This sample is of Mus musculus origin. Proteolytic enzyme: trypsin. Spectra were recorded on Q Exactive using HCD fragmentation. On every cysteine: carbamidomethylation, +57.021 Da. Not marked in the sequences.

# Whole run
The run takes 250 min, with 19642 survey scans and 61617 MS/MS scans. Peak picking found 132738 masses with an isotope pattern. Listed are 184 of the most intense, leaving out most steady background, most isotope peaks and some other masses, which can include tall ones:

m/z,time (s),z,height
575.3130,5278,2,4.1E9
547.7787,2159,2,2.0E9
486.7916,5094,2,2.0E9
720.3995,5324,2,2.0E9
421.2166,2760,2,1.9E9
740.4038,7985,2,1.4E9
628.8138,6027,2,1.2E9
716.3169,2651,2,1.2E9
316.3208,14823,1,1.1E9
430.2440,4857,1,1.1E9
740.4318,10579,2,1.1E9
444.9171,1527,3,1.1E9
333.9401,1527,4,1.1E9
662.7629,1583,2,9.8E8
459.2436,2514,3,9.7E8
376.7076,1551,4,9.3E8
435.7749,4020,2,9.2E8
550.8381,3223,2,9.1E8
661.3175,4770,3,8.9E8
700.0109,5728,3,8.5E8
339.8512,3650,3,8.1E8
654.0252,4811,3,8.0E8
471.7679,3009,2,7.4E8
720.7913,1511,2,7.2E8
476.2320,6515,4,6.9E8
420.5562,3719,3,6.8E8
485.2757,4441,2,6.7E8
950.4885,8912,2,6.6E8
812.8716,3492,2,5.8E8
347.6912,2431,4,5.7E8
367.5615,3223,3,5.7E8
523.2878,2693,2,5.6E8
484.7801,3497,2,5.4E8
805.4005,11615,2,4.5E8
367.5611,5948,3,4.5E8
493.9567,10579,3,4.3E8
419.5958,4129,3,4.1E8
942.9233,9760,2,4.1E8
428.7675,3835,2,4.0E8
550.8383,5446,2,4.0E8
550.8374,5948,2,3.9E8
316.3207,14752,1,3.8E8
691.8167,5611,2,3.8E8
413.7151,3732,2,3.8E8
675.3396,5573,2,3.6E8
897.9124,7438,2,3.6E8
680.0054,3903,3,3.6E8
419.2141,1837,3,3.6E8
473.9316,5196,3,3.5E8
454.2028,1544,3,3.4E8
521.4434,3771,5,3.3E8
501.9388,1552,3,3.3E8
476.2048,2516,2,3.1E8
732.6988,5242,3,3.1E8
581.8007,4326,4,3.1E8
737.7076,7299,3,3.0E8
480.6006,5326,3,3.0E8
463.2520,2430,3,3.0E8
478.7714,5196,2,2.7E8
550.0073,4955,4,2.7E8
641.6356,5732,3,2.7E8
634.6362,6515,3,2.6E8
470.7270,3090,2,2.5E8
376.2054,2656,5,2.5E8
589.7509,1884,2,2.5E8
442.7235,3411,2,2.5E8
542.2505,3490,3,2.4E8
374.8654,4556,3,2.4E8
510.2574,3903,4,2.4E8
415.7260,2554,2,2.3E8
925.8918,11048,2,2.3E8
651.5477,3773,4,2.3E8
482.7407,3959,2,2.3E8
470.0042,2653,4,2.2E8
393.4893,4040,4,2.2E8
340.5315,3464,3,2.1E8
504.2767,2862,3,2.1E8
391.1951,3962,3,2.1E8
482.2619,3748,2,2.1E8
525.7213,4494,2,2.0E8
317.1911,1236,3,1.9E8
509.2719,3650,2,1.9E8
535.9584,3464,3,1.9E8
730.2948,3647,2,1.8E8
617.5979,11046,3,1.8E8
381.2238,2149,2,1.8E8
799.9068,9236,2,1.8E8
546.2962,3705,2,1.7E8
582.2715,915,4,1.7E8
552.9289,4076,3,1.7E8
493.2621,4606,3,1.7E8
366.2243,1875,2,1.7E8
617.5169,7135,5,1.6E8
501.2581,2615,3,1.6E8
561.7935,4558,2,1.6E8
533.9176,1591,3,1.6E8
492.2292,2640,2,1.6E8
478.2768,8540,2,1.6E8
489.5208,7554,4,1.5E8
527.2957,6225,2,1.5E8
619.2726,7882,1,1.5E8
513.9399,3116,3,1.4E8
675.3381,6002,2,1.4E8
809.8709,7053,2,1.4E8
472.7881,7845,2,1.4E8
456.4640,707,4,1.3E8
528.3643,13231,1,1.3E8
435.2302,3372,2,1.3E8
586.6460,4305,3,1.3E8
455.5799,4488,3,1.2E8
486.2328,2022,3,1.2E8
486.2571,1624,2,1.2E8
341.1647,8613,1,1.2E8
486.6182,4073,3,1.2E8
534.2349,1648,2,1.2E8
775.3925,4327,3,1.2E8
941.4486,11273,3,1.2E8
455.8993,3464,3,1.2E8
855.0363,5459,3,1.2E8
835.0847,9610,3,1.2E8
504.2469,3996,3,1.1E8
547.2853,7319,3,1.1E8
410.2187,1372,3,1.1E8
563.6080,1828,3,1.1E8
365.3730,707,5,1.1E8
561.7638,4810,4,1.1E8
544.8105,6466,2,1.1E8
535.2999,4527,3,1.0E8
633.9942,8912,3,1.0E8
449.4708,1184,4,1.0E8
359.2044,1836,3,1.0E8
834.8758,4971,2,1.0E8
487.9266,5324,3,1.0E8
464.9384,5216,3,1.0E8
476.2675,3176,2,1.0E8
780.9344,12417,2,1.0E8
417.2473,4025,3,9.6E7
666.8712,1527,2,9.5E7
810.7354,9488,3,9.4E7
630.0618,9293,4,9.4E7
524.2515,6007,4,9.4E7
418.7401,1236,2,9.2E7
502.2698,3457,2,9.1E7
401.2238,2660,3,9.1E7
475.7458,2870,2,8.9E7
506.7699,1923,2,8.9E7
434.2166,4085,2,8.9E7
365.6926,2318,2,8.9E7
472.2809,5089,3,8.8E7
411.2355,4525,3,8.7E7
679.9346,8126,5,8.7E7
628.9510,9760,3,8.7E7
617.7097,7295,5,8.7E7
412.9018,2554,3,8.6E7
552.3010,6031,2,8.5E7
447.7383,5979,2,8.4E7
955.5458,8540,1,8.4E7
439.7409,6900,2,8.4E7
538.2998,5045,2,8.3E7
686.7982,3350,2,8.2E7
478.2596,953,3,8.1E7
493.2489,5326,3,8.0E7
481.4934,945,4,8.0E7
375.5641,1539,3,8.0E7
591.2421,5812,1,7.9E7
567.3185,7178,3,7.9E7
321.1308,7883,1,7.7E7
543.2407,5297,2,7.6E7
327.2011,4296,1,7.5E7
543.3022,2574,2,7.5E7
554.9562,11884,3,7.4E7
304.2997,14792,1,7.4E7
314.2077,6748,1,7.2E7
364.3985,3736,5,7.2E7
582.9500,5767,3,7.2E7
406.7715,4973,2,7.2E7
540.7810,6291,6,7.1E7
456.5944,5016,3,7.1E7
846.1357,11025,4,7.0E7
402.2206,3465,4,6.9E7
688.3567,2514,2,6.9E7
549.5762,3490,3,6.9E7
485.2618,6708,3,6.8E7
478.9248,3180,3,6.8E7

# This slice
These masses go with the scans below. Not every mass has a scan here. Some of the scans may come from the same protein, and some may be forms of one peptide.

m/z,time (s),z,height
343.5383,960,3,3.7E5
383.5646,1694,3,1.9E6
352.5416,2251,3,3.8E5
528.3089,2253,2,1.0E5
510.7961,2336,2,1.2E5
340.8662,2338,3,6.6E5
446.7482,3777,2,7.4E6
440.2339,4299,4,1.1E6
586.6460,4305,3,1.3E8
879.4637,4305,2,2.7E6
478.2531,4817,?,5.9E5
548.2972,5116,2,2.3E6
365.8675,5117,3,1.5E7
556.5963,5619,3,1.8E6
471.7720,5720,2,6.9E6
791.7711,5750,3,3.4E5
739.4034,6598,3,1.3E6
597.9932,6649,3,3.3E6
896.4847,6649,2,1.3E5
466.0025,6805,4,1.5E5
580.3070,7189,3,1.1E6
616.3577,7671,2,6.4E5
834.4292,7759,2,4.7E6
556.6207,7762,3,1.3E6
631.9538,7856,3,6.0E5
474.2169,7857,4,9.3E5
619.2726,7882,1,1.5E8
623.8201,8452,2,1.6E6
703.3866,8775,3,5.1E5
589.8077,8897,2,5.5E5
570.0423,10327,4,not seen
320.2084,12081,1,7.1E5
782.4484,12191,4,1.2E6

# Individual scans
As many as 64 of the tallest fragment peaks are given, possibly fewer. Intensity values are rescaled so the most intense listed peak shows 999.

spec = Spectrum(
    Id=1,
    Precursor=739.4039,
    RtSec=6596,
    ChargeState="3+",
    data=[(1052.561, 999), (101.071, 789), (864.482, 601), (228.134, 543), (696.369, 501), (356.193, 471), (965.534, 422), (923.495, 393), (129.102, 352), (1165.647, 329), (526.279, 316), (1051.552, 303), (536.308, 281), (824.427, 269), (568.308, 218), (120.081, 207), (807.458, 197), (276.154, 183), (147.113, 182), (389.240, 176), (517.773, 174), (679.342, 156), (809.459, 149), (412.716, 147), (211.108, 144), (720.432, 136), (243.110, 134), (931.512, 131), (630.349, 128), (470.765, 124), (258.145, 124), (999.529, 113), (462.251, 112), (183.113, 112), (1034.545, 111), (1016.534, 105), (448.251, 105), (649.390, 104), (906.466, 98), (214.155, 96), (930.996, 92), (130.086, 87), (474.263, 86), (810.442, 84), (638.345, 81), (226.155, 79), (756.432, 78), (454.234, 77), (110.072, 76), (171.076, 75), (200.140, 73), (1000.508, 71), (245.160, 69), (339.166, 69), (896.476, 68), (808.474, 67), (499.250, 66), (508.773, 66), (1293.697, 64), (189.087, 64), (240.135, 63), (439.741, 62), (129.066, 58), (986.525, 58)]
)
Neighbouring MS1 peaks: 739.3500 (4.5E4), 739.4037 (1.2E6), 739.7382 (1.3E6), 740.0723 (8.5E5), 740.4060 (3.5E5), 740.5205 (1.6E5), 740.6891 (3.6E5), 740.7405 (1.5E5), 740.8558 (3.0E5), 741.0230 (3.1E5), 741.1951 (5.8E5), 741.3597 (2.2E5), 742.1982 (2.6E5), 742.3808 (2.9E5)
Peak assignments:
m/z 147.113: y1 +K
m/z 276.154: y2 +E
m/z 389.240: y3 +I
m/z 536.308: y4 +F
m/z 649.390: y5 +L
m/z 720.432: y6 +A
m/z 807.458: y7 +S
m/z 864.482: y8 +G
m/z 965.534: y9 +T
m/z 1052.561: y10 +S
m/z 1165.647: y11 +I
m/z 1293.697: y12 +Q
m/z 228.134: b2 +LN
m/z 356.193: b3 +Q
m/z 696.369: b6 +PKD
m/z 824.427: b7 +Q
m/z 412.716: b7++
m/z 923.495: b8 +V
m/z 462.251: b8++
m/z 1051.552: b9 +Q
m/z 526.279: b9++
m/z 129.102: y1-H2O
m/z 130.086: y1-NH3
m/z 258.145: y2-H2O
m/z 474.263: y9-H2O++
m/z 638.345: y12-H2O++
m/z 986.525: y18-NH3++
m/z 211.108: b2-NH3
m/z 339.166: b3-NH3
m/z 679.342: b6-NH3
m/z 906.466: b8-NH3
m/z 517.773: b9-NH3++
m/z 200.140: a2
m/z 171.076: internal ST-H2O
m/z 189.087: internal ST
m/z 226.155: internal PK
m/z 243.110: internal NQ
m/z 568.308: internal PKDQV
m/z 101.071: imm. Q
m/z 120.081: imm. F
Rank 1: LNQPKDQVQISTGSALFIEK
Probability: 99%
Other contenders: none in contention
Source protein: Serine protease inhibitor A3N (Serpina3n, Q91WP6)

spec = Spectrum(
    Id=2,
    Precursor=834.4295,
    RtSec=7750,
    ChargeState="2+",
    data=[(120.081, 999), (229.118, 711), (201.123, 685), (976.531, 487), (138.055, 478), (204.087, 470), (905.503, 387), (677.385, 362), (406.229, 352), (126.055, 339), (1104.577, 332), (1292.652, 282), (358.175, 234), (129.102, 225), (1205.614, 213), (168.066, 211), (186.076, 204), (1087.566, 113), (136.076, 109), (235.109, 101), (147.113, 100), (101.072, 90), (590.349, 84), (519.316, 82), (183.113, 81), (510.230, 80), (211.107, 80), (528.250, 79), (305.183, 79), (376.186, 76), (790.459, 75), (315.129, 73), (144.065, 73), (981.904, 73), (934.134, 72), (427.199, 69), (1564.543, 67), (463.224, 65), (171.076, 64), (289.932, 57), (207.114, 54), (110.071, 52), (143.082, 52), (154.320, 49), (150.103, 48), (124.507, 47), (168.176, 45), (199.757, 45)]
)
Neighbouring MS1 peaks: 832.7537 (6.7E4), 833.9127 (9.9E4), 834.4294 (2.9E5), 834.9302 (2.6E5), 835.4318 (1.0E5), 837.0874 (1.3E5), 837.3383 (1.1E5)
Peak assignments:
m/z 147.113: y1 +K
m/z 305.183: y3 +GT
m/z 406.229: y4 +T
m/z 519.316: y5 +I
m/z 590.349: y6 +A
m/z 677.385: y7 +S
m/z 790.459: y8 +L
m/z 905.503: y9 +D
m/z 976.531: y10 +A
m/z 1104.577: y11 +Q
m/z 1205.614: y12 +T
m/z 1292.652: y13 +S
m/z 229.118: b2 +EV
m/z 376.186: b3 +F
m/z 463.224: b4 +S
m/z 129.102: y1-H2O
m/z 1087.566: y11-NH3
m/z 211.107: b2-H2O
m/z 358.175: b3-H2O
m/z 201.123: a2
m/z 207.114: internal FS-CO
m/z 235.109: internal FS
m/z 315.129: internal QAD
m/z 101.072: imm. Q
m/z 120.081: imm. F
Rank 1: EVFSTQADLSAITGTK
Probability: 99%
Other contenders: none in contention
Source protein: Serine protease inhibitor A3N (Serpina3n, Q91WP6) (or a close relative)

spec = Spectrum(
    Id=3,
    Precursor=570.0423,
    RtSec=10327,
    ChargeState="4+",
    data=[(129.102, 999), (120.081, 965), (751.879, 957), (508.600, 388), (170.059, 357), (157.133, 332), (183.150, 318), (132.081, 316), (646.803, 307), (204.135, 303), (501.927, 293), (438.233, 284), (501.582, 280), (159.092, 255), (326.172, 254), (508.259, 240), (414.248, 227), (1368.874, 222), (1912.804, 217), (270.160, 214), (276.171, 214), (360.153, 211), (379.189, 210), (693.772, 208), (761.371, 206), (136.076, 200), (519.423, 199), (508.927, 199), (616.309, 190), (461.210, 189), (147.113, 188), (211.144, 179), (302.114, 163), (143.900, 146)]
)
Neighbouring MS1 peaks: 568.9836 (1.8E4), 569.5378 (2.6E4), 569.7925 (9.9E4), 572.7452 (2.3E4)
Peak assignments:
m/z 147.113: y1 +K
m/z 204.135: y2 +G
m/z 438.233: y4 +YA
m/z 646.803: y11++
m/z 751.879: y13++ +PL
m/z 501.582: y13+++
m/z 414.248: b3 +WKV
m/z 129.102: y1-H2O
m/z 326.172: internal DPL
m/z 360.153: internal PFD
m/z 120.081: imm. F
m/z 136.076: imm. Y
m/z 159.092: imm. W
Rank 1: WKVPFDPLDTFKSEFYAGK selected as M+2
Probability: 90%
Other contenders: none in contention
Source protein: Serine protease inhibitor A3N (Serpina3n, Q91WP6)

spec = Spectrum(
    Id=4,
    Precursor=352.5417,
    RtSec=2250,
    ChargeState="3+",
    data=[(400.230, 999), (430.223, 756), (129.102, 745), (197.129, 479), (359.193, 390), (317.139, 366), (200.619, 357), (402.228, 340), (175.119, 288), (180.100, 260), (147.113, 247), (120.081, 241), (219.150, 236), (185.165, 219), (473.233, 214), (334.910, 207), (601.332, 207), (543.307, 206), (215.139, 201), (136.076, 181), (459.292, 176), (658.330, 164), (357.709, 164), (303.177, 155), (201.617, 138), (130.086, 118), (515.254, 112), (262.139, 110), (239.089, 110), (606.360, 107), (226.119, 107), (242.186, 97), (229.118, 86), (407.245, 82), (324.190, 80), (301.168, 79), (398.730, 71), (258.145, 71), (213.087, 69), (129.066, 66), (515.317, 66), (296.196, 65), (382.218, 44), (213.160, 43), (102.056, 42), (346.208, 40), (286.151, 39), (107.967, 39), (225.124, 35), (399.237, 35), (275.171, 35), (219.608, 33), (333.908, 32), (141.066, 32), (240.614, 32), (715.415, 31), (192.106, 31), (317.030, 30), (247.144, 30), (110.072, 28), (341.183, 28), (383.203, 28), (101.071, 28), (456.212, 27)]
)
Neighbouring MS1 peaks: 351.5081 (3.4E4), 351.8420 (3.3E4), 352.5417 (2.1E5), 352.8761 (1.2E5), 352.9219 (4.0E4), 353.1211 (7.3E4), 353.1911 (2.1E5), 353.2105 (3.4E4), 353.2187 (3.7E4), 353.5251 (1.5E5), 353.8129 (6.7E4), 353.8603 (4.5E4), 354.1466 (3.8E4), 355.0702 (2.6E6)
Peak assignments:
m/z 147.113: y1 +K
m/z 262.139: y2 +D
m/z 359.193: y3 +P
m/z 180.100: y3++
m/z 473.233: y4 +N
m/z 601.332: y5 +K
m/z 301.168: y5++
m/z 357.709: y6++ +L
m/z 407.245: y7++ +V
m/z 129.102: y1-H2O
m/z 130.086: y1-NH3
m/z 341.183: y3-H2O
m/z 456.212: y4-NH3
m/z 398.730: y7-NH3++
m/z 225.124: b2-H2O
m/z 324.190: b3-H2O
m/z 102.056: a1
m/z 215.139: a2
Rank 1: ELVLKNPDK
Probability: 99%
Other contenders: none in contention
Source protein: Serine protease inhibitor A3N (Serpina3n, Q91WP6)

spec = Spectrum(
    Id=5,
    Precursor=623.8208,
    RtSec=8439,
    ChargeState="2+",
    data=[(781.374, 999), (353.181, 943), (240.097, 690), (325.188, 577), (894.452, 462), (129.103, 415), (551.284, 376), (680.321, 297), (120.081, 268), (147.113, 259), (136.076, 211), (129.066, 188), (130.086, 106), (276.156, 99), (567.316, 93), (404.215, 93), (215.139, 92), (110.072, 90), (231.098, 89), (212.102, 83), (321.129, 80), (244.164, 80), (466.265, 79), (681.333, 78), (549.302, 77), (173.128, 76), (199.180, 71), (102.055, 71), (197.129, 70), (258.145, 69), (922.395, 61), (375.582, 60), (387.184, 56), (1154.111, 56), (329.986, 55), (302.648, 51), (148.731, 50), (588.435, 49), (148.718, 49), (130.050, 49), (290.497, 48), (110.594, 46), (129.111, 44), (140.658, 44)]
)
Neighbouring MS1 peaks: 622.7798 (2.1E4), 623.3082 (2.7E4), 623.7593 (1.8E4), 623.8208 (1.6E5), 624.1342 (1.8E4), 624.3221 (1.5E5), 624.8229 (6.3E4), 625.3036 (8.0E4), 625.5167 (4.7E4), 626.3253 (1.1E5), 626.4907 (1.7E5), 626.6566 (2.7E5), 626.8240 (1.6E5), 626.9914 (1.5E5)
Peak assignments:
m/z 147.113: y1 +K
m/z 276.156: y2 +E
m/z 404.215: y3 +Q
m/z 551.284: y4 +F
m/z 680.321: y5 +E
m/z 781.374: y6 +T
m/z 894.452: y7 +L
m/z 240.097: b2 +(pyro)-QQ
m/z 353.181: b3 +I
m/z 466.265: b4 +L
m/z 567.316: b5 +T
m/z 129.103: y1-H2O
m/z 130.086: y1-NH3
m/z 258.145: y2-H2O
m/z 387.184: y3-NH3
m/z 549.302: b5-H2O
m/z 212.102: a2
m/z 325.188: a3
m/z 197.129: internal LT-H2O
m/z 215.139: internal LT
m/z 231.098: internal TE
m/z 102.055: imm. E
m/z 120.081: imm. F
Rank 1: (pyro)-QQILTEFQEK
Probability: 99%
Other contenders: none in contention
Source protein: Serine protease inhibitor A3N (Serpina3n, Q91WP6)

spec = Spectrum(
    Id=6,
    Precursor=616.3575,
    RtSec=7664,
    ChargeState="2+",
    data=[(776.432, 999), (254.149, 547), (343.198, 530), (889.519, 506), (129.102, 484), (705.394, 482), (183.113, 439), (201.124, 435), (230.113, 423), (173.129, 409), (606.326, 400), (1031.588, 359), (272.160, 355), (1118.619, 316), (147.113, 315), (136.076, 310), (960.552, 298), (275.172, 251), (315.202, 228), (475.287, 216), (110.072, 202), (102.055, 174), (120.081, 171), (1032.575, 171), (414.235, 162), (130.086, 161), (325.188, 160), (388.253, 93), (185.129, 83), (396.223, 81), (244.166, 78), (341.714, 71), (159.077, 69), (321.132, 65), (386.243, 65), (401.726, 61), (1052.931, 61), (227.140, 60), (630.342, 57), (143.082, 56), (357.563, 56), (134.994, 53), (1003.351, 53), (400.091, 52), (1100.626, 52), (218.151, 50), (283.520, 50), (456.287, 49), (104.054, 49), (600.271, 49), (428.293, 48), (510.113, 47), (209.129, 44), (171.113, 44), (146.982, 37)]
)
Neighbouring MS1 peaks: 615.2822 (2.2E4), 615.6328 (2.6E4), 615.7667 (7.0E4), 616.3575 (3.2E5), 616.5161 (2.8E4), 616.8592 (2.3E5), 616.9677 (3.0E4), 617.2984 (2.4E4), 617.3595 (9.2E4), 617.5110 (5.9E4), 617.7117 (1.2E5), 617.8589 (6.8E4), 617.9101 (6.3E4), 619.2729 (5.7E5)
Peak assignments:
m/z 147.113: y1 +K
m/z 218.151: y2 +A
m/z 275.172: y3 +G
m/z 388.253: y4 +L
m/z 475.287: y5 +S
m/z 606.326: y6 +M
m/z 705.394: y7 +V
m/z 776.432: y8 +A
m/z 889.519: y9 +L
m/z 960.552: y10 +A
m/z 1031.588: y11 +A
m/z 1118.619: y12 +S
m/z 201.124: b2 +IS
m/z 272.160: b3 +A
m/z 343.198: b4 +A
m/z 456.287: b5 +L
m/z 129.102: y1-H2O
m/z 130.086: y1-NH3
m/z 1100.626: y12-H2O
m/z 183.113: b2-H2O
m/z 254.149: b3-H2O
m/z 325.188: b4-H2O
m/z 173.129: a2
m/z 244.166: a3
m/z 315.202: a4
m/z 143.082: internal AA
m/z 159.077: internal SA
m/z 171.113: internal AV
m/z 185.129: internal AL
m/z 230.113: internal SAA
m/z 104.054: imm. M
Rank 1: ISAALAVMSLGAK
Probability: 99%
Other contenders: none in contention
Source protein: Serine protease inhibitor A3N (Serpina3n, Q91WP6)

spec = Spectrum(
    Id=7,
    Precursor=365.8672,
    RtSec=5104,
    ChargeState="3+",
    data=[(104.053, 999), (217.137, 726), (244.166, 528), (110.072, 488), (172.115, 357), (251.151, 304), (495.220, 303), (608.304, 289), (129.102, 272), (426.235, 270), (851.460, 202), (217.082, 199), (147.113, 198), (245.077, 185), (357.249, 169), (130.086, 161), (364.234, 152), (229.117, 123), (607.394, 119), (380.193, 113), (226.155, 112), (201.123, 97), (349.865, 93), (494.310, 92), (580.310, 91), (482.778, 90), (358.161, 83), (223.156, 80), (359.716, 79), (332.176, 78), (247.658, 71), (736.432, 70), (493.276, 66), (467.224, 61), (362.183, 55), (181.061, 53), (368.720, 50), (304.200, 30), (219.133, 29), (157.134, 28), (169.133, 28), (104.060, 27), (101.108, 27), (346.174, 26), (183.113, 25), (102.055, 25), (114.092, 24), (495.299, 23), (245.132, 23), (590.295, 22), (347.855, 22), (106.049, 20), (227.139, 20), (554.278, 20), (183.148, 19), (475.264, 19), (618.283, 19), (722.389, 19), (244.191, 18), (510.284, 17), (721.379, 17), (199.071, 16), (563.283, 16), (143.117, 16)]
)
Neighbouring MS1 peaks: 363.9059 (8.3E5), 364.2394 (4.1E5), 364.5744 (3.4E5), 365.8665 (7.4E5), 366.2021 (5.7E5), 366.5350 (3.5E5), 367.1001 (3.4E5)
Peak assignments:
m/z 147.113: y1 +K
m/z 244.166: y2 +P
m/z 357.249: y3 +L
m/z 494.310: y4 +H
m/z 247.658: y4++
m/z 607.394: y5 +L
m/z 304.200: y5++
m/z 736.432: y6 +E
m/z 368.720: y6++
m/z 851.460: y7 +D
m/z 426.235: y7++
m/z 482.778: y8++ +I
m/z 245.132: b2 +MI
m/z 129.102: y1-H2O
m/z 130.086: y1-NH3
m/z 226.155: y2-H2O
m/z 227.139: y2-NH3
m/z 359.716: y6-H2O++
m/z 217.137: a2
m/z 201.123: internal ID-CO
m/z 217.082: internal DE-CO
m/z 223.156: internal LH-CO
m/z 229.117: internal ID
m/z 245.077: internal DE
m/z 251.151: internal LH
m/z 358.161: internal IDE
m/z 362.183: internal ELH-H2O
m/z 364.234: internal LHL
m/z 380.193: internal ELH
m/z 493.276: internal ELHL
m/z 495.220: internal DELH
m/z 101.108: imm. K
m/z 102.055: imm. E
m/z 104.053: imm. M
m/z 110.072: imm. H
Rank 1: MIDELHLPK
Probability: 99%
Other contenders: none in contention
Source protein: Serine protease inhibitor A3N (Serpina3n, Q91WP6)

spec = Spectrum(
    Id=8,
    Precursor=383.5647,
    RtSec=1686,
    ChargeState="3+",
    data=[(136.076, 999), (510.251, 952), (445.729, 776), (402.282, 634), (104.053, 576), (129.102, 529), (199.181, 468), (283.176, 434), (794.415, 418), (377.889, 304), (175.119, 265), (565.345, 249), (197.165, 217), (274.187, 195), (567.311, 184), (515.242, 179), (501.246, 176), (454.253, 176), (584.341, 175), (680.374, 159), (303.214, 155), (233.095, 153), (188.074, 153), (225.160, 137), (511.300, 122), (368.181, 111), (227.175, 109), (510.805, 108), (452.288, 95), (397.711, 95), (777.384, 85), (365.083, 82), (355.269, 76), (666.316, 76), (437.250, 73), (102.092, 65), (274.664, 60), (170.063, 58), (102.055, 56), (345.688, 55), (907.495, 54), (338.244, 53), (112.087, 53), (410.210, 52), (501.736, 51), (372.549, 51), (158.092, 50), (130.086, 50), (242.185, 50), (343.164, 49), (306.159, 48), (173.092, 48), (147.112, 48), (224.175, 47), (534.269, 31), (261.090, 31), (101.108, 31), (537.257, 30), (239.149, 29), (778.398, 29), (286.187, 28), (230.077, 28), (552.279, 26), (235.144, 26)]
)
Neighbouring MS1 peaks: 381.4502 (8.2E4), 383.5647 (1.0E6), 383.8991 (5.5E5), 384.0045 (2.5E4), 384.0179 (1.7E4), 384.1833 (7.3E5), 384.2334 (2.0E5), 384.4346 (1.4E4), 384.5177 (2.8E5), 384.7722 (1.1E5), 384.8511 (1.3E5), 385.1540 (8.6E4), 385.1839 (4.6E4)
Peak assignments:
m/z 147.112: y1 +K
m/z 303.214: y2 +R
m/z 402.282: y3 +V
m/z 565.345: y4 +Y
m/z 283.176: y4++
m/z 680.374: y5 +D
m/z 794.415: y6 +N
m/z 397.711: y6++
m/z 907.495: y7 +I
m/z 454.253: y7++
m/z 242.185: b2 +KL
m/z 355.269: b3 +I
m/z 584.341: b5 +ND
m/z 129.102: y1-H2O
m/z 130.086: y1-NH3
m/z 286.187: y2-NH3
m/z 274.664: y4-NH3++
m/z 777.384: y6-NH3
m/z 224.175: b2-H2O
m/z 225.160: b2-NH3
m/z 338.244: b3-NH3
m/z 452.288: b4-NH3
m/z 567.311: b5-NH3
m/z 101.108: a1
m/z 377.889: prec-NH3+++
m/z 199.181: internal LI-CO
m/z 227.175: internal LI
m/z 230.077: internal ND
m/z 534.269: internal DYVR
m/z 112.087: imm. R-NH3
m/z 136.076: imm. Y
Rank 1: KLINDYVRK
Probability: 99%
Other contenders: none in contention
Source protein: Serine protease inhibitor A3N (Serpina3n, Q91WP6) (or a close relative)

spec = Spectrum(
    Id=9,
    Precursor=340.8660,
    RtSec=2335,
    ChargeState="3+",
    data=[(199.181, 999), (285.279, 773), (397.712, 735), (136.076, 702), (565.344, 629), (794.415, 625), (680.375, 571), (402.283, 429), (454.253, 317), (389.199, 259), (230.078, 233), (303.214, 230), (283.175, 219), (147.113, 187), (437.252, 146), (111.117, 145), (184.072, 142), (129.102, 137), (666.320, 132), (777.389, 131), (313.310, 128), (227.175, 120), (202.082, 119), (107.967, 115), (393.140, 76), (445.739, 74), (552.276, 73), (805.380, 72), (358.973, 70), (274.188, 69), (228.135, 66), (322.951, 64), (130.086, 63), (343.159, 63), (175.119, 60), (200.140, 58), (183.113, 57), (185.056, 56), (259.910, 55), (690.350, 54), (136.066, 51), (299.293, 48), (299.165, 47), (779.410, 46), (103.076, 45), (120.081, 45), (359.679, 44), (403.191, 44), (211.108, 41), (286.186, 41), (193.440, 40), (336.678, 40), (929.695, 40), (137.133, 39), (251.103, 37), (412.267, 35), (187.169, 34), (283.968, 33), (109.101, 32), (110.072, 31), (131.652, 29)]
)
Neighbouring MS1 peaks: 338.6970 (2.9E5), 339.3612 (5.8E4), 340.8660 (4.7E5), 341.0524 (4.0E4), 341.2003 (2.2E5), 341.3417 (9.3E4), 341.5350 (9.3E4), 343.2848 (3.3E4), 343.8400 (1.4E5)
Against scan 8, this peptide measures about 128.10 Da lighter. Shared peaks include that scan's y2, y3, y4, y4++, y5, y6, y6++ and y7++. Moved by the same mass: that scan's b3 to 227.175 (b2 here).
Peak assignments:
m/z 147.113: y1 +K
m/z 303.214: y2 +R
m/z 402.283: y3 +V
m/z 565.344: y4 +Y
m/z 283.175: y4++
m/z 680.375: y5 +D
m/z 794.415: y6 +N
m/z 397.712: y6++
m/z 454.253: y7++ +I
m/z 227.175: b2 +LI
m/z 129.102: y1-H2O
m/z 130.086: y1-NH3
m/z 286.186: y2-NH3
m/z 777.389: y6-NH3
m/z 389.199: y6-NH3++
m/z 445.739: y7-NH3++
m/z 199.181: a2
m/z 200.140: internal IN-CO
m/z 202.082: internal ND-CO
m/z 228.135: internal IN
m/z 230.078: internal ND
m/z 343.159: internal IND
m/z 393.140: internal NDY
m/z 136.076: imm. Y
Rank 1: LINDYVRK
Probability: 99%
Other contenders: none in contention
Source protein: Serine protease inhibitor A3N (Serpina3n, Q91WP6) (or a close relative)

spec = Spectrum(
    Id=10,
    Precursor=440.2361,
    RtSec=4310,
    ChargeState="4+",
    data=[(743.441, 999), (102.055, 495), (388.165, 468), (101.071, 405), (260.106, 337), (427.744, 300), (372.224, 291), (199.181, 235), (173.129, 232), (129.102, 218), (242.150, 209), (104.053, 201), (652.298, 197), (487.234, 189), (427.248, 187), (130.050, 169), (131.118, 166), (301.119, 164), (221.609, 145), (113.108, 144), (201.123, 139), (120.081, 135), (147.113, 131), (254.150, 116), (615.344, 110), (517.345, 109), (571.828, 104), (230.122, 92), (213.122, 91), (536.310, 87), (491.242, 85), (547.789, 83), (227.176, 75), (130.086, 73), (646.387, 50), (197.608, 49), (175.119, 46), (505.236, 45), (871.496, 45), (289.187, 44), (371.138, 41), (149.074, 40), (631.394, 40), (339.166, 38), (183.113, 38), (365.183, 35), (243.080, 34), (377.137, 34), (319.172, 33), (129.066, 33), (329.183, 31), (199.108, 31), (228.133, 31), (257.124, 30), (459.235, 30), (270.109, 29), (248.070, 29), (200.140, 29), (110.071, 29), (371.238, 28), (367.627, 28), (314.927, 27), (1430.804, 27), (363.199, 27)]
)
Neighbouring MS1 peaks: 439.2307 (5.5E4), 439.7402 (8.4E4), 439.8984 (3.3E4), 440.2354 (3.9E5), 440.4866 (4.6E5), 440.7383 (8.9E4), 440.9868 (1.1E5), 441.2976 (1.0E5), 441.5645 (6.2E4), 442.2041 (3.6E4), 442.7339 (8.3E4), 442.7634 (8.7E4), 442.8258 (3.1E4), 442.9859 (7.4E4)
Peak assignments:
m/z 147.113: y1 +K
m/z 517.345: y4 +TLR
m/z 646.387: y5 +E
m/z 743.441: y6 +P
m/z 372.224: y6++
m/z 871.496: y7 +Q
m/z 536.310: y9++ +SL
m/z 571.828: y10++ +A
m/z 260.106: b2 +MQ
m/z 388.165: b3 +Q
m/z 487.234: b4 +V
m/z 129.102: y1-H2O
m/z 130.086: y1-NH3
m/z 200.140: y3-NH3++
m/z 427.248: y7-H2O++
m/z 427.744: y7-NH3++
m/z 243.080: b2-NH3
m/z 371.138: b3-NH3
m/z 459.235: a4
m/z 173.129: internal SL-CO
m/z 183.113: internal SL-H2O
m/z 201.123: internal SL
m/z 228.133: internal QV
m/z 242.150: internal LQ
m/z 257.124: internal QQ
m/z 329.183: internal SLQ
m/z 371.238: internal TLR
m/z 101.071: imm. Q
m/z 102.055: imm. E
m/z 104.053: imm. M
Rank 1: MQQVEASLQPETLRK
Probability: 99%
Other contenders: none in contention
Source protein: Serine protease inhibitor A3N (Serpina3n, Q91WP6) (or a close relative)

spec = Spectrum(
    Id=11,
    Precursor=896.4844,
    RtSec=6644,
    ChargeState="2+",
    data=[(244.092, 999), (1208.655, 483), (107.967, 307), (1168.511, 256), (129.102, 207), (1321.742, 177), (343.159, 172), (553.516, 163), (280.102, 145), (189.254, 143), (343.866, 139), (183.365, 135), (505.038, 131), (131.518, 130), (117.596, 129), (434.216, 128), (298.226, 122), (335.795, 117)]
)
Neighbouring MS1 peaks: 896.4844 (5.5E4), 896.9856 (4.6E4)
Peak assignments:
m/z 1208.655: y11
m/z 1321.742: y12 +I
m/z 244.092: b2 +DQ
m/z 343.159: b3 +V
Rank 1: DQVQISTGSALFIEKR
Probability: 90%
Other contenders: none in contention
Source protein: Serine protease inhibitor A3N (Serpina3n, Q91WP6)

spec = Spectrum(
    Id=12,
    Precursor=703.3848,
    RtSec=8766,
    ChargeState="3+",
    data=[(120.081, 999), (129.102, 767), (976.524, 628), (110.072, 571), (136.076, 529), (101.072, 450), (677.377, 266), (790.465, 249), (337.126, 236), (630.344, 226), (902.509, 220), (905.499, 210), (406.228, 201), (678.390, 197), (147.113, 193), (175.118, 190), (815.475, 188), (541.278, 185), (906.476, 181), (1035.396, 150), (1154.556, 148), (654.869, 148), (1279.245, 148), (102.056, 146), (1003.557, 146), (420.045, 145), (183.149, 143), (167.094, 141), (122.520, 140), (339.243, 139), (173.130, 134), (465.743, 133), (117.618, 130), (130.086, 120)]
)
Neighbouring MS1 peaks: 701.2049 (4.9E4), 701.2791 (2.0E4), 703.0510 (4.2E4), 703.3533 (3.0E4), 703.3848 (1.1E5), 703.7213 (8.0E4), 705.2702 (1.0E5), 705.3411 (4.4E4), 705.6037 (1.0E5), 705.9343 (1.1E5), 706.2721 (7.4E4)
Peak assignments:
m/z 147.113: y1 +K
m/z 406.228: y4 +TGT
m/z 677.377: y7 +SAI
m/z 790.465: y8 +L
m/z 905.499: y9 +D
m/z 976.524: y10 +A
m/z 815.475: b7
m/z 902.509: b8 +S
m/z 1003.557: b9 +T
m/z 129.102: y1-H2O
m/z 130.086: y1-NH3
m/z 101.072: imm. Q
m/z 102.056: imm. E
m/z 120.081: imm. F
Rank 1: LGIREVFSTQADLSAITGTK selected as M+1
Probability: 90%
Other contenders: none in contention
Source protein: Serine protease inhibitor A3N (Serpina3n, Q91WP6) (or a close relative)

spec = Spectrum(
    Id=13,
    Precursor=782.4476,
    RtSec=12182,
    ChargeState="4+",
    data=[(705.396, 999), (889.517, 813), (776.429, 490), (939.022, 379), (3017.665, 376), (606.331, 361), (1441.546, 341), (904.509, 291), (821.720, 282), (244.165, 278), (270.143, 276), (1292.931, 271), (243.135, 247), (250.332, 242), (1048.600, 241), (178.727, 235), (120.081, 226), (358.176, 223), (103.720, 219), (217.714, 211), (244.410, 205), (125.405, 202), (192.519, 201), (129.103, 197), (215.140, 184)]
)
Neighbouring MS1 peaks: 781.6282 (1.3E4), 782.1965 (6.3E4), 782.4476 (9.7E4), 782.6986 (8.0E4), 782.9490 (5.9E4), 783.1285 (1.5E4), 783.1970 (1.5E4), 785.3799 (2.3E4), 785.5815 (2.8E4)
Peak assignments:
m/z 606.331: y6
m/z 705.396: y7 +V
m/z 776.429: y8 +A
m/z 889.517: y9 +L
m/z 243.135: b2 +EL
m/z 904.509: b16++
m/z 129.103: y1-H2O
m/z 939.022: b17-H2O++
m/z 215.140: a2
m/z 120.081: imm. F
Rank 1: ELVLKNPDKNIVFSPLSISAALAVMSLGAK selected as M+1
Probability: 55%
Other contenders: none in contention
Source protein: Serine protease inhibitor A3N (Serpina3n, Q91WP6), if the peptide is right

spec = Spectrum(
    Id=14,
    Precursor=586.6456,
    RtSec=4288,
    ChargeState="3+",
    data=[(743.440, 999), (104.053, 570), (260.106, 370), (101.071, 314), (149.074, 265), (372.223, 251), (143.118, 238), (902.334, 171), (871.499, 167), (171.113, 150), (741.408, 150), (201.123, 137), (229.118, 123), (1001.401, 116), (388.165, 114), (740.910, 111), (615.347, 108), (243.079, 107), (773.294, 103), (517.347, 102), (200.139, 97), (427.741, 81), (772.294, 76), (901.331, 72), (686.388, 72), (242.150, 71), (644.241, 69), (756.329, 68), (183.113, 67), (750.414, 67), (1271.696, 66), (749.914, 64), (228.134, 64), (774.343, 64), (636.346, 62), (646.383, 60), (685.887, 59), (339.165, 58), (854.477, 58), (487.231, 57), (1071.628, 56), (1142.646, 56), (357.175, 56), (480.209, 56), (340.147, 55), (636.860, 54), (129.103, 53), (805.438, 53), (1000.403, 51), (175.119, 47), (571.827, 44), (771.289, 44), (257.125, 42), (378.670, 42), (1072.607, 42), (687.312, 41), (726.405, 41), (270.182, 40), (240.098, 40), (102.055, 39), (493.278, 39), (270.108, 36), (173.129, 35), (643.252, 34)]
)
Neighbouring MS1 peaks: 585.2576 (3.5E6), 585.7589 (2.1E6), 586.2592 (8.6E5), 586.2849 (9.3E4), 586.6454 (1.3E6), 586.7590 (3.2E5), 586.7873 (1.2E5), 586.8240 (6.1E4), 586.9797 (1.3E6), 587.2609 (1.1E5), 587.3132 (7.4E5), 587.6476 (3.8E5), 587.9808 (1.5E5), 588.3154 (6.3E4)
The same neutral mass as scan 10, in a different charge state and at about the same time. The peaks in common include that scan's b3, b4, y4, y5, y6, y6++, y7 and y10++.
Peak assignments:
m/z 517.347: y4
m/z 646.383: y5 +E
m/z 743.440: y6 +P
m/z 372.223: y6++
m/z 871.499: y7 +Q
m/z 1142.646: y10 +ASL
m/z 571.827: y10++
m/z 1271.696: y11 +E
m/z 636.346: y11++
m/z 685.887: y12++ +V
m/z 749.914: y13++ +Q
m/z 260.106: b2 +MQ
m/z 388.165: b3 +Q
m/z 487.231: b4 +V
m/z 687.312: b6 +EA
m/z 774.343: b7 +S
m/z 129.103: y1-H2O
m/z 200.139: y3-NH3++
m/z 854.477: y7-NH3
m/z 427.741: y7-NH3++
m/z 740.910: y13-H2O++
m/z 741.408: y13-NH3++
m/z 805.438: y14-NH3++
m/z 243.079: b2-NH3
m/z 756.329: b7-H2O
m/z 173.129: internal SL-CO
m/z 183.113: internal SL-H2O
m/z 201.123: internal SL
m/z 228.134: internal QV
m/z 229.118: internal VE
m/z 242.150: internal LQ
m/z 257.125: internal QQ
m/z 339.165: internal QVE-H2O
m/z 357.175: internal QVE
m/z 101.071: imm. Q
m/z 102.055: imm. E
m/z 104.053: imm. M
m/z 686.388: y12++ iso1
m/z 750.414: y13++ iso1
Rank 1: MQQVEASLQPETLRK
Probability: 99%
Other contenders: none in contention
Source protein: Serine protease inhibitor A3N (Serpina3n, Q91WP6) (or a close relative)

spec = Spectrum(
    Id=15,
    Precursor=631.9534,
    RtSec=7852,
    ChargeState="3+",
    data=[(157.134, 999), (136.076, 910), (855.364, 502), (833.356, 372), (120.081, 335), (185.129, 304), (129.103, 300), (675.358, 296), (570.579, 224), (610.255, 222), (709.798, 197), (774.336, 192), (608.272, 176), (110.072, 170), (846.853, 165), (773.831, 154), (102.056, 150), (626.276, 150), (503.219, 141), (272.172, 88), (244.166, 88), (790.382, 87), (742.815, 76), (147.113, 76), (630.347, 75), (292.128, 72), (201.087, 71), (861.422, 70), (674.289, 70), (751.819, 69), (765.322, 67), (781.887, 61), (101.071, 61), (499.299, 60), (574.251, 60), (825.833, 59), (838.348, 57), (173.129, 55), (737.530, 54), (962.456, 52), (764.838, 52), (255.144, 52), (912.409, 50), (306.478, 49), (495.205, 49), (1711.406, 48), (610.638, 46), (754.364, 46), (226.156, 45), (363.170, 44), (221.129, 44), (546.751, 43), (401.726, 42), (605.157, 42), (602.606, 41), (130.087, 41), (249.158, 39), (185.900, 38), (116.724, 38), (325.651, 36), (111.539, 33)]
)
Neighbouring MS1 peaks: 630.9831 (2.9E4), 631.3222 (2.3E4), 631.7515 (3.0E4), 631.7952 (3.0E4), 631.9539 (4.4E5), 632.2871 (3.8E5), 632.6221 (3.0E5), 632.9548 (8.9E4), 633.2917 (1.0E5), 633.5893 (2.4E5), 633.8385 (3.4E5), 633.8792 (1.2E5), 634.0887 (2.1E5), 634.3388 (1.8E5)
Peak assignments:
m/z 272.172: y2 +PR
m/z 675.358: y5 +FQQ
m/z 790.382: y6 +D
m/z 861.422: y7 +A
m/z 962.456: y8 +T
m/z 674.289: y11++ +E(ca)AF
m/z 709.798: y12++ +A
m/z 773.831: y13++ +Q
m/z 855.364: y14++ +Y
m/z 570.579: y14+++
m/z 608.272: y15+++ +L
m/z 185.129: b2 +AL
m/z 255.144: y2-NH3
m/z 546.751: y9-NH3++
m/z 764.838: y13-H2O++
m/z 765.322: y13-NH3++
m/z 846.853: y14-NH3++
m/z 157.134: a2
m/z 626.276: prec-NH3+++
m/z 292.128: internal YQ
m/z 101.071: imm. Q
m/z 120.081: imm. F
m/z 136.076: imm. Y
m/z 774.336: y13++ iso1
Rank 1: ALYQAEAFTADFQQPR + a calcium ion in place of two protons (+37.947 Da) (site open)
Probability: 90%
Other contenders: none in contention
Source protein: a variant or close relative of Serine protease inhibitor A3N (Serpina3n, Q91WP6)

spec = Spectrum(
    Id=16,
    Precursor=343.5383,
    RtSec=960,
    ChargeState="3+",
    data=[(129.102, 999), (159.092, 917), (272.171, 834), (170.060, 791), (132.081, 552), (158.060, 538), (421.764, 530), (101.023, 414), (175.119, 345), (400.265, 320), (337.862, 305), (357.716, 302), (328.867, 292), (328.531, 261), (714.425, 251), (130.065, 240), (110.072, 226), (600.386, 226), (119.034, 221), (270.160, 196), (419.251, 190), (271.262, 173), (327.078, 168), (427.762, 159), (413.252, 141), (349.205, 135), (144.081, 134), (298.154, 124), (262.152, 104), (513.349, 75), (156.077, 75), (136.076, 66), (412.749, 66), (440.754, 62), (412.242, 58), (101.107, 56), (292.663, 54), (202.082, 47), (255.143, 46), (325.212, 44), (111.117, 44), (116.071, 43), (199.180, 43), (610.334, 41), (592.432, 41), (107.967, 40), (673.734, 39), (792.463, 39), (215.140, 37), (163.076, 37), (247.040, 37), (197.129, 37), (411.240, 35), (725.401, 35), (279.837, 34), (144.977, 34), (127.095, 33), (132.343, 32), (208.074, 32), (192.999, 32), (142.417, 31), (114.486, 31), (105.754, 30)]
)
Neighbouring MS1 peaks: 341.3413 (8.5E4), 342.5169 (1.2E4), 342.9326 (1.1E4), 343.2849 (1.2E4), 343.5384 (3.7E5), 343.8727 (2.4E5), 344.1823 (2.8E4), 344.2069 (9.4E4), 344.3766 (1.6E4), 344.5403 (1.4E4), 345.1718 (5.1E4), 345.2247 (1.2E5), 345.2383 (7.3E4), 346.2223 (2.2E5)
Peak assignments:
m/z 175.119: y1 +R
m/z 272.171: y2 +P
m/z 400.265: y3 +K
m/z 513.349: y4 +L
m/z 600.386: y5 +S
m/z 714.425: y6 +N
m/z 357.716: y6++
m/z 421.764: y7++ +K
m/z 255.143: y2-NH3
m/z 349.205: y6-NH3++
m/z 413.252: y7-NH3++
m/z 298.154: b2-NH3
m/z 337.862: prec-NH3+++
m/z 101.107: imm. K
m/z 159.092: imm. W
Rank 1: WKNSLKPR
Probability: 99%
Other contenders: none in contention
Source protein: Serine protease inhibitor A3N (Serpina3n, Q91WP6) (or a close relative)

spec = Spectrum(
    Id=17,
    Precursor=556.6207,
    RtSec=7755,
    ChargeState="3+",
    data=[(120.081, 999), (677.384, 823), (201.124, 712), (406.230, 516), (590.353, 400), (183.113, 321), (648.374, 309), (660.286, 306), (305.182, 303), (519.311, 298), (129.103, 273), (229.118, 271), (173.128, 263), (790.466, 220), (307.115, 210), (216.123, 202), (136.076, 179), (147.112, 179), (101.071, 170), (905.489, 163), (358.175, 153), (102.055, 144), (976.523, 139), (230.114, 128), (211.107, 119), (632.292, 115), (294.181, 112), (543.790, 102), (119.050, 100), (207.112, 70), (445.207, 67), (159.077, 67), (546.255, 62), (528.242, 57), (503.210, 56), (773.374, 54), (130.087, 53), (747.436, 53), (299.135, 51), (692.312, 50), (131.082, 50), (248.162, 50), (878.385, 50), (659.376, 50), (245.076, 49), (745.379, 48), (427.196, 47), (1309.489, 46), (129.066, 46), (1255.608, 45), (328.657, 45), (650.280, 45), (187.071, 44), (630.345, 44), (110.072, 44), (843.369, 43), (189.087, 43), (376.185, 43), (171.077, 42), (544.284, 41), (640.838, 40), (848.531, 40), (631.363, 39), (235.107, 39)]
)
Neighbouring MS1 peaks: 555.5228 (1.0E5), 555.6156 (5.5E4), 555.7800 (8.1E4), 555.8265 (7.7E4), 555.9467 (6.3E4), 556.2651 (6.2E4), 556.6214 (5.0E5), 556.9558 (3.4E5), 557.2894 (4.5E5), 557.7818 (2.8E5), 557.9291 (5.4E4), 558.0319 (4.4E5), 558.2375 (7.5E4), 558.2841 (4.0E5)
The same neutral mass as scan 2, at another charge and at about the same time. The peaks in common include scan 2's y3, y4, y5, y6, y7, y8, y9 and y10.
Peak assignments:
m/z 147.112: y1 +K
m/z 248.162: y2 +T
m/z 305.182: y3 +G
m/z 406.230: y4 +T
m/z 519.311: y5 +I
m/z 590.353: y6 +A
m/z 677.384: y7 +S
m/z 790.466: y8 +L
m/z 905.489: y9 +D
m/z 976.523: y10 +A
m/z 229.118: b2 +EV
m/z 376.185: b3 +F
m/z 692.312: b6 +STQ
m/z 878.385: b8 +AD
m/z 129.103: y1-H2O
m/z 130.087: y1-NH3
m/z 659.376: y7-H2O
m/z 543.790: y11-H2O++
m/z 544.284: y11-NH3++
m/z 211.107: b2-H2O
m/z 358.175: b3-H2O
m/z 445.207: b4-H2O
m/z 546.255: b5-H2O
m/z 102.055: a1
m/z 201.124: a2
m/z 131.082: internal SA-CO
m/z 159.077: internal SA
m/z 171.077: internal ST-H2O
m/z 187.071: internal AD
m/z 189.087: internal ST
m/z 207.112: internal FS-CO
m/z 230.114: internal TQ
m/z 235.107: internal FS
m/z 101.071: imm. Q
m/z 120.081: imm. F
Rank 1: EVFSTQADLSAITGTK
Probability: 99%
Other contenders: none in contention
Source protein: Serine protease inhibitor A3N (Serpina3n, Q91WP6) (or a close relative)

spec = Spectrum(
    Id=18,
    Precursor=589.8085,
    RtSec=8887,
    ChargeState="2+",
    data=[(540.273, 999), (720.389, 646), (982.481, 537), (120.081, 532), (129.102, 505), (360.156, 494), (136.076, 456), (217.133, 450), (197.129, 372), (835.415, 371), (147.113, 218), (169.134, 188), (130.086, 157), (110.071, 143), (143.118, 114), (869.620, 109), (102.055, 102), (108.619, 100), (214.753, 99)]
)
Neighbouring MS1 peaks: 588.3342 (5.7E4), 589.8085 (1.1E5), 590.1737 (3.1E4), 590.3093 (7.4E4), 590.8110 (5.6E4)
Peak assignments:
m/z 147.113: y1 +K
m/z 720.389: y6
m/z 835.415: y7 +D
m/z 982.481: y8 +F
m/z 540.273: y9++ +P
m/z 197.129: b2 +VP
m/z 129.102: y1-H2O
m/z 130.086: y1-NH3
m/z 169.134: a2
m/z 360.156: internal PFD
m/z 120.081: imm. F
Rank 1: VPFDPLDTFK
Probability: 99%
Other contenders: none in contention
Source protein: Serine protease inhibitor A3N (Serpina3n, Q91WP6)

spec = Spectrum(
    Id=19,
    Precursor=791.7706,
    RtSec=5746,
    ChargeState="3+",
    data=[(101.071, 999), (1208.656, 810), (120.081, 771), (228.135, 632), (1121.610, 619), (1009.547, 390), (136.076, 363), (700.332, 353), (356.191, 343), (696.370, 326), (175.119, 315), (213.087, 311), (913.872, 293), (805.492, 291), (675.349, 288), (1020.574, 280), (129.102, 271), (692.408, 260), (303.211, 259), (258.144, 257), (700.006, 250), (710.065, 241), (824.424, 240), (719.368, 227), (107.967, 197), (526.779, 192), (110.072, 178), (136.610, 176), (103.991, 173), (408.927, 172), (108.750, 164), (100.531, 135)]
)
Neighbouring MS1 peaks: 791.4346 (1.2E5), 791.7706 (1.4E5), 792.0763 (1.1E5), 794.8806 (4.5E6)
Peak assignments:
m/z 175.119: y1 +R
m/z 303.211: y2 +K
m/z 692.408: y5 +FIE
m/z 805.492: y6 +L
m/z 1020.574: y9 +GSA
m/z 1121.610: y10 +T
m/z 1208.656: y11 +S
m/z 228.135: b2 +LN
m/z 356.191: b3 +Q
m/z 696.370: b6 +PKD
m/z 824.424: b7 +Q
m/z 258.144: internal EK
m/z 101.071: imm. Q
m/z 120.081: imm. F
Rank 1: LNQPKDQVQISTGSALFIEKR selected as M+1
Probability: 85%
Other contenders: LNQPKDQVQ(deam)ISTGSALFIEKR (prob. 10%)
A deamidated peptide is hard to tell from a heavier isotope of the unmodified one.
Source protein: Serine protease inhibitor A3N (Serpina3n, Q91WP6)

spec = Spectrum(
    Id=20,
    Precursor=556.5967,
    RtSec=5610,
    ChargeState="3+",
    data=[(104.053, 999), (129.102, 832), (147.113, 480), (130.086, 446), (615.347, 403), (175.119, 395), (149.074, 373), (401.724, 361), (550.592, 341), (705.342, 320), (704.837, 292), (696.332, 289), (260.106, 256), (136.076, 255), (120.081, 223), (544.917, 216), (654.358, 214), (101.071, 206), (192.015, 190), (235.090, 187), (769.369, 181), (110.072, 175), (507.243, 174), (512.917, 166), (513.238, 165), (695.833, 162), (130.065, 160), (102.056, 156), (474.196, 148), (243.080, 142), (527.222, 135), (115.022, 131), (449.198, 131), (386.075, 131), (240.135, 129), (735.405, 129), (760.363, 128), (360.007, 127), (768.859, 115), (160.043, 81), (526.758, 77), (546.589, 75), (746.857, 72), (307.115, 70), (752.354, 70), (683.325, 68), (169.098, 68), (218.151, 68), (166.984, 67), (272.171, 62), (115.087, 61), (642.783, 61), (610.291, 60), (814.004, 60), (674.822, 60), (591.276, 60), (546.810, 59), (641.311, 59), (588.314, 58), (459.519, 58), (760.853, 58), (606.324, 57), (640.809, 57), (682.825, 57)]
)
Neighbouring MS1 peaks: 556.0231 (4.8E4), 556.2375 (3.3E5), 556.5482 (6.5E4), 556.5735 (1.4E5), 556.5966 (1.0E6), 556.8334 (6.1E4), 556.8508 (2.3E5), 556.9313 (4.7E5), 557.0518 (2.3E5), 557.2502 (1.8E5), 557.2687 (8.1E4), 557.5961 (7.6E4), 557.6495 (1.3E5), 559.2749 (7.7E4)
Peak assignments:
m/z 175.119: y1 +R
m/z 615.347: y5
m/z 591.276: y10++
m/z 640.809: y11++ +V
m/z 704.837: y12++ +Q
m/z 768.859: y13++ +Q
m/z 512.917: y13+++
m/z 260.106: b2 +MQ
m/z 695.833: y12-H2O++
m/z 696.332: y12-NH3++
m/z 760.363: y13-NH3++
m/z 243.080: b2-NH3
m/z 550.592: prec-H2O+++
m/z 101.071: imm. Q
m/z 102.056: imm. E
m/z 104.053: imm. M
m/z 641.311: y11++ iso1
m/z 705.342: y12++ iso1
Rank 1: MQQVEASLQPETLR with a calcium ion in place of two protons (+37.947 Da) (unlocalised)
Probability: 40%
Other contenders: none in contention
Source protein: Serine protease inhibitor A3N (Serpina3n, Q91WP6) (or a close relative), if the peptide is right

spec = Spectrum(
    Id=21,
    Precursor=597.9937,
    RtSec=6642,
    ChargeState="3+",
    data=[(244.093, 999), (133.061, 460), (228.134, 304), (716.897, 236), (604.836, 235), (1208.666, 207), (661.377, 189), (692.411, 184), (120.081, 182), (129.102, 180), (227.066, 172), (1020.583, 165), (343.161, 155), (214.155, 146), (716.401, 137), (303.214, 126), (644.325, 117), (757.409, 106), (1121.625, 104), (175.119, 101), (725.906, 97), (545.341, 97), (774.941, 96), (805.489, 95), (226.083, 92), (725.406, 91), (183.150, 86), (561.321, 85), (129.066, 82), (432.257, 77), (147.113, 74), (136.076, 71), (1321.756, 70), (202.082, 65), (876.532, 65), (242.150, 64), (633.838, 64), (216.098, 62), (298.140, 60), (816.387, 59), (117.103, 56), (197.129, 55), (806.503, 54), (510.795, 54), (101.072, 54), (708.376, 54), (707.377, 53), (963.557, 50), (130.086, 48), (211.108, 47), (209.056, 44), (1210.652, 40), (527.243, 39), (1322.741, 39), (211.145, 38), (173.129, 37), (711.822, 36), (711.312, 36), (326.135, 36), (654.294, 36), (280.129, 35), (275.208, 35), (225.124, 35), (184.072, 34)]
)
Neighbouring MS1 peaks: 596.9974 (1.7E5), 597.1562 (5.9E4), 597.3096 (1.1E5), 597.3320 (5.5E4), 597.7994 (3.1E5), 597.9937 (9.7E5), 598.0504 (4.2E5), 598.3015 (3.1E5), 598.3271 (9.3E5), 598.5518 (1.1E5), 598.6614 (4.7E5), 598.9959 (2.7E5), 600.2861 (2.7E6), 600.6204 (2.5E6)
Same neutral mass as scan 11, at another charge and at about the same time. Shared peaks include scan 11's b2, b3, y11 and y12.
Peak assignments:
m/z 175.119: y1 +R
m/z 303.214: y2 +K
m/z 432.257: y3 +E
m/z 545.341: y4 +I
m/z 692.411: y5 +F
m/z 805.489: y6 +L
m/z 876.532: y7 +A
m/z 963.557: y8 +S
m/z 1020.583: y9 +G
m/z 510.795: y9++
m/z 1121.625: y10 +T
m/z 561.321: y10++
m/z 1208.666: y11 +S
m/z 604.836: y11++
m/z 1321.756: y12 +I
m/z 661.377: y12++
m/z 725.406: y13++ +Q
m/z 774.941: y14++ +V
m/z 244.093: b2 +DQ
m/z 343.161: b3 +V
m/z 716.401: y13-H2O++
m/z 716.897: y13-NH3++
m/z 226.083: b2-H2O
m/z 227.066: b2-NH3
m/z 326.135: b3-NH3
m/z 216.098: a2
m/z 214.155: internal QI-CO
m/z 228.134: internal QV
m/z 242.150: internal QI
m/z 101.072: imm. Q
m/z 120.081: imm. F
m/z 725.906: y13++ iso1
Rank 1: DQVQISTGSALFIEKR
Probability: 99%
Other contenders: none in contention
Source protein: Serine protease inhibitor A3N (Serpina3n, Q91WP6)

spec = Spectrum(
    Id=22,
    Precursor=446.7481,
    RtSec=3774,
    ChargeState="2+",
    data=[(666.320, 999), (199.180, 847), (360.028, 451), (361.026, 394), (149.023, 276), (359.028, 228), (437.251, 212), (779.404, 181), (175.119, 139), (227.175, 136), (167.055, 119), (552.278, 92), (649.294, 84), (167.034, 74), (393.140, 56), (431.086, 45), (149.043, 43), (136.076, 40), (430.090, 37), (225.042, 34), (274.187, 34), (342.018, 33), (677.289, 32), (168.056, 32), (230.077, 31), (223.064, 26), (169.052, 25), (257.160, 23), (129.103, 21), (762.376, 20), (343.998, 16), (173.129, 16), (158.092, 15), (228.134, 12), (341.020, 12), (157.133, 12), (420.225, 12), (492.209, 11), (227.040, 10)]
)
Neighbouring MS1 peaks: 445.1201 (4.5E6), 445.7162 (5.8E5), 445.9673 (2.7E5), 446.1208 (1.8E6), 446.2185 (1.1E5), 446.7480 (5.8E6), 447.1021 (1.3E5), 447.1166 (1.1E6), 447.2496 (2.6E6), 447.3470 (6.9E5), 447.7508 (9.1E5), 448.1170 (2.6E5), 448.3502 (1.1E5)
Compared with scan 9, this peptide measures about 128.09 Da lighter. Shared peaks include scan 9's b2. Shifted by that mass: that scan's y2 to 175.119 (y1 here), y3 to 274.187 (y2 here), y4 to 437.251 (y3 here), y5 to 552.278 (y4 here), y6 to 666.320 (y5 here).
Peak assignments:
m/z 175.119: y1 +R
m/z 274.187: y2 +V
m/z 437.251: y3 +Y
m/z 552.278: y4 +D
m/z 666.320: y5 +N
m/z 779.404: y6 +I
m/z 227.175: b2 +LI
m/z 158.092: y1-NH3
m/z 257.160: y2-NH3
m/z 420.225: y3-NH3
m/z 649.294: y5-NH3
m/z 762.376: y6-NH3
m/z 199.180: a2
m/z 228.134: internal IN
m/z 230.077: internal ND
m/z 393.140: internal NDY
m/z 492.209: internal NDYV
m/z 136.076: imm. Y
Rank 1: LINDYVR
Probability: 99%
Other contenders: none in contention
Source protein: Serine protease inhibitor A3N (Serpina3n, Q91WP6) (or a close relative)

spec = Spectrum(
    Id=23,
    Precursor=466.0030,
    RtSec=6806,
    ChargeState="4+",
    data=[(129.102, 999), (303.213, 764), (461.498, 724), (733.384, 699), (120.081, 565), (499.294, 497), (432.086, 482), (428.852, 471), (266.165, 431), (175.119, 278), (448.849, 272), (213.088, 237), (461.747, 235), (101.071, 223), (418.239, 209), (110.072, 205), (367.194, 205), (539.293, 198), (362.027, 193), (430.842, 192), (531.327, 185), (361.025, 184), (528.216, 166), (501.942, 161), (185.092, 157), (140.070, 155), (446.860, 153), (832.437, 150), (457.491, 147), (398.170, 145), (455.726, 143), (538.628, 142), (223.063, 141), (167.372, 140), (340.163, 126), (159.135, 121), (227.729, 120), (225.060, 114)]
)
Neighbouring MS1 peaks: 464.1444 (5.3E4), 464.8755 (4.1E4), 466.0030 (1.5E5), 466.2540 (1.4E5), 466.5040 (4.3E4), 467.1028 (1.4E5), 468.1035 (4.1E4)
Peak assignments:
m/z 175.119: y1 +R
m/z 303.213: y2 +K
m/z 418.239: y3 +D
m/z 531.327: y4 +L
m/z 266.165: y4++
m/z 733.384: y6 +SD
m/z 367.194: y6++
m/z 501.942: y13+++
m/z 213.088: b2-NH3
m/z 340.163: b3-H2O
m/z 398.170: b4-NH3
m/z 528.216: b5-H2O
m/z 101.071: a1
m/z 461.498: prec-H2O++++
m/z 461.747: prec-NH3++++
Rank 1: QTQGMIKELVSDLDKR
Probability: 90%
Other contenders: none in contention
Source protein: Serine protease inhibitor A3N (Serpina3n, Q91WP6)

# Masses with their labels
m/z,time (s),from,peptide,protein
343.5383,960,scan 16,WKNSLKPR,Serpina3n (or a close relative)
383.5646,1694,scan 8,KLINDYVRK,Serpina3n (or a close relative)
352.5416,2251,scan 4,ELVLKNPDK,Serpina3n
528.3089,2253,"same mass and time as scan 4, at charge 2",ELVLKNPDK,Serpina3n
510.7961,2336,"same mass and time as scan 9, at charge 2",LINDYVRK,Serpina3n (or a close relative)
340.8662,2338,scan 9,LINDYVRK,Serpina3n (or a close relative)
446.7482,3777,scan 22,LINDYVR,Serpina3n (or a close relative)
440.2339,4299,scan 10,MQQVEASLQPETLRK,Serpina3n (or a close relative)
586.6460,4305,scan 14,MQQVEASLQPETLRK,Serpina3n (or a close relative)
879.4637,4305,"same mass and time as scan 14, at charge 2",MQQVEASLQPETLRK,Serpina3n (or a close relative)
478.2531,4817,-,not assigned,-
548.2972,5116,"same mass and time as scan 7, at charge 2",MIDELHLPK,Serpina3n
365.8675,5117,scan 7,MIDELHLPK,Serpina3n
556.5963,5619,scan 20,"MQQVEASLQPETLR and a calcium ion in place of two protons (+37.947 Da), position not fixed by the fragments (only a guess)","Serpina3n (or a close relative), if the peptide is right"
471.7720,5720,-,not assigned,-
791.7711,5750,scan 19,LNQPKDQVQISTGSALFIEKR selected as M+1,Serpina3n
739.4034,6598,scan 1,LNQPKDQVQISTGSALFIEK,Serpina3n
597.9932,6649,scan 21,DQVQISTGSALFIEKR,Serpina3n
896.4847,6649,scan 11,DQVQISTGSALFIEKR,Serpina3n
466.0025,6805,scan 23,QTQGMIKELVSDLDKR,Serpina3n
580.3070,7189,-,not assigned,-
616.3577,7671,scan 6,ISAALAVMSLGAK,Serpina3n
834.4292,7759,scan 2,EVFSTQADLSAITGTK,Serpina3n (or a close relative)
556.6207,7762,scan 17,EVFSTQADLSAITGTK,Serpina3n (or a close relative)
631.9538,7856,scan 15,"ALYQAEAFTADFQQPR and a calcium ion in place of two protons (+37.947 Da), position not fixed by the fragments",a variant or close relative of Serpina3n
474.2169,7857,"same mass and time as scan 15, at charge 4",ALYQAEAFTADFQQPR with a calcium ion in place of two protons (+37.947 Da) (unlocalised),a variant or close relative of Serpina3n
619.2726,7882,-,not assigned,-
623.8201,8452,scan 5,(pyro)-QQILTEFQEK,Serpina3n
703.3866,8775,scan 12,LGIREVFSTQADLSAITGTK selected as M+1,Serpina3n (or a close relative)
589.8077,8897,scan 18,VPFDPLDTFK,Serpina3n
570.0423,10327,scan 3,WKVPFDPLDTFKSEFYAGK selected as M+2,Serpina3n
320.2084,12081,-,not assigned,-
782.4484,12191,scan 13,ELVLKNPDKNIVFSPLSISAALAVMSLGAK selected as M+1 (uncertain),"Serpina3n, if the peptide is right"

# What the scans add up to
- Scans 1, 2, 3, 4, 5, 6, 7, 8, 9, 10, 11, 12, 14, 15, 16, 17, 18, 19, 21, 22 and 23: 18 peptides of Serine protease inhibitor A3N (Serpina3n, Q91WP6) or of its close relatives. Scans 13 and 20 may belong here too.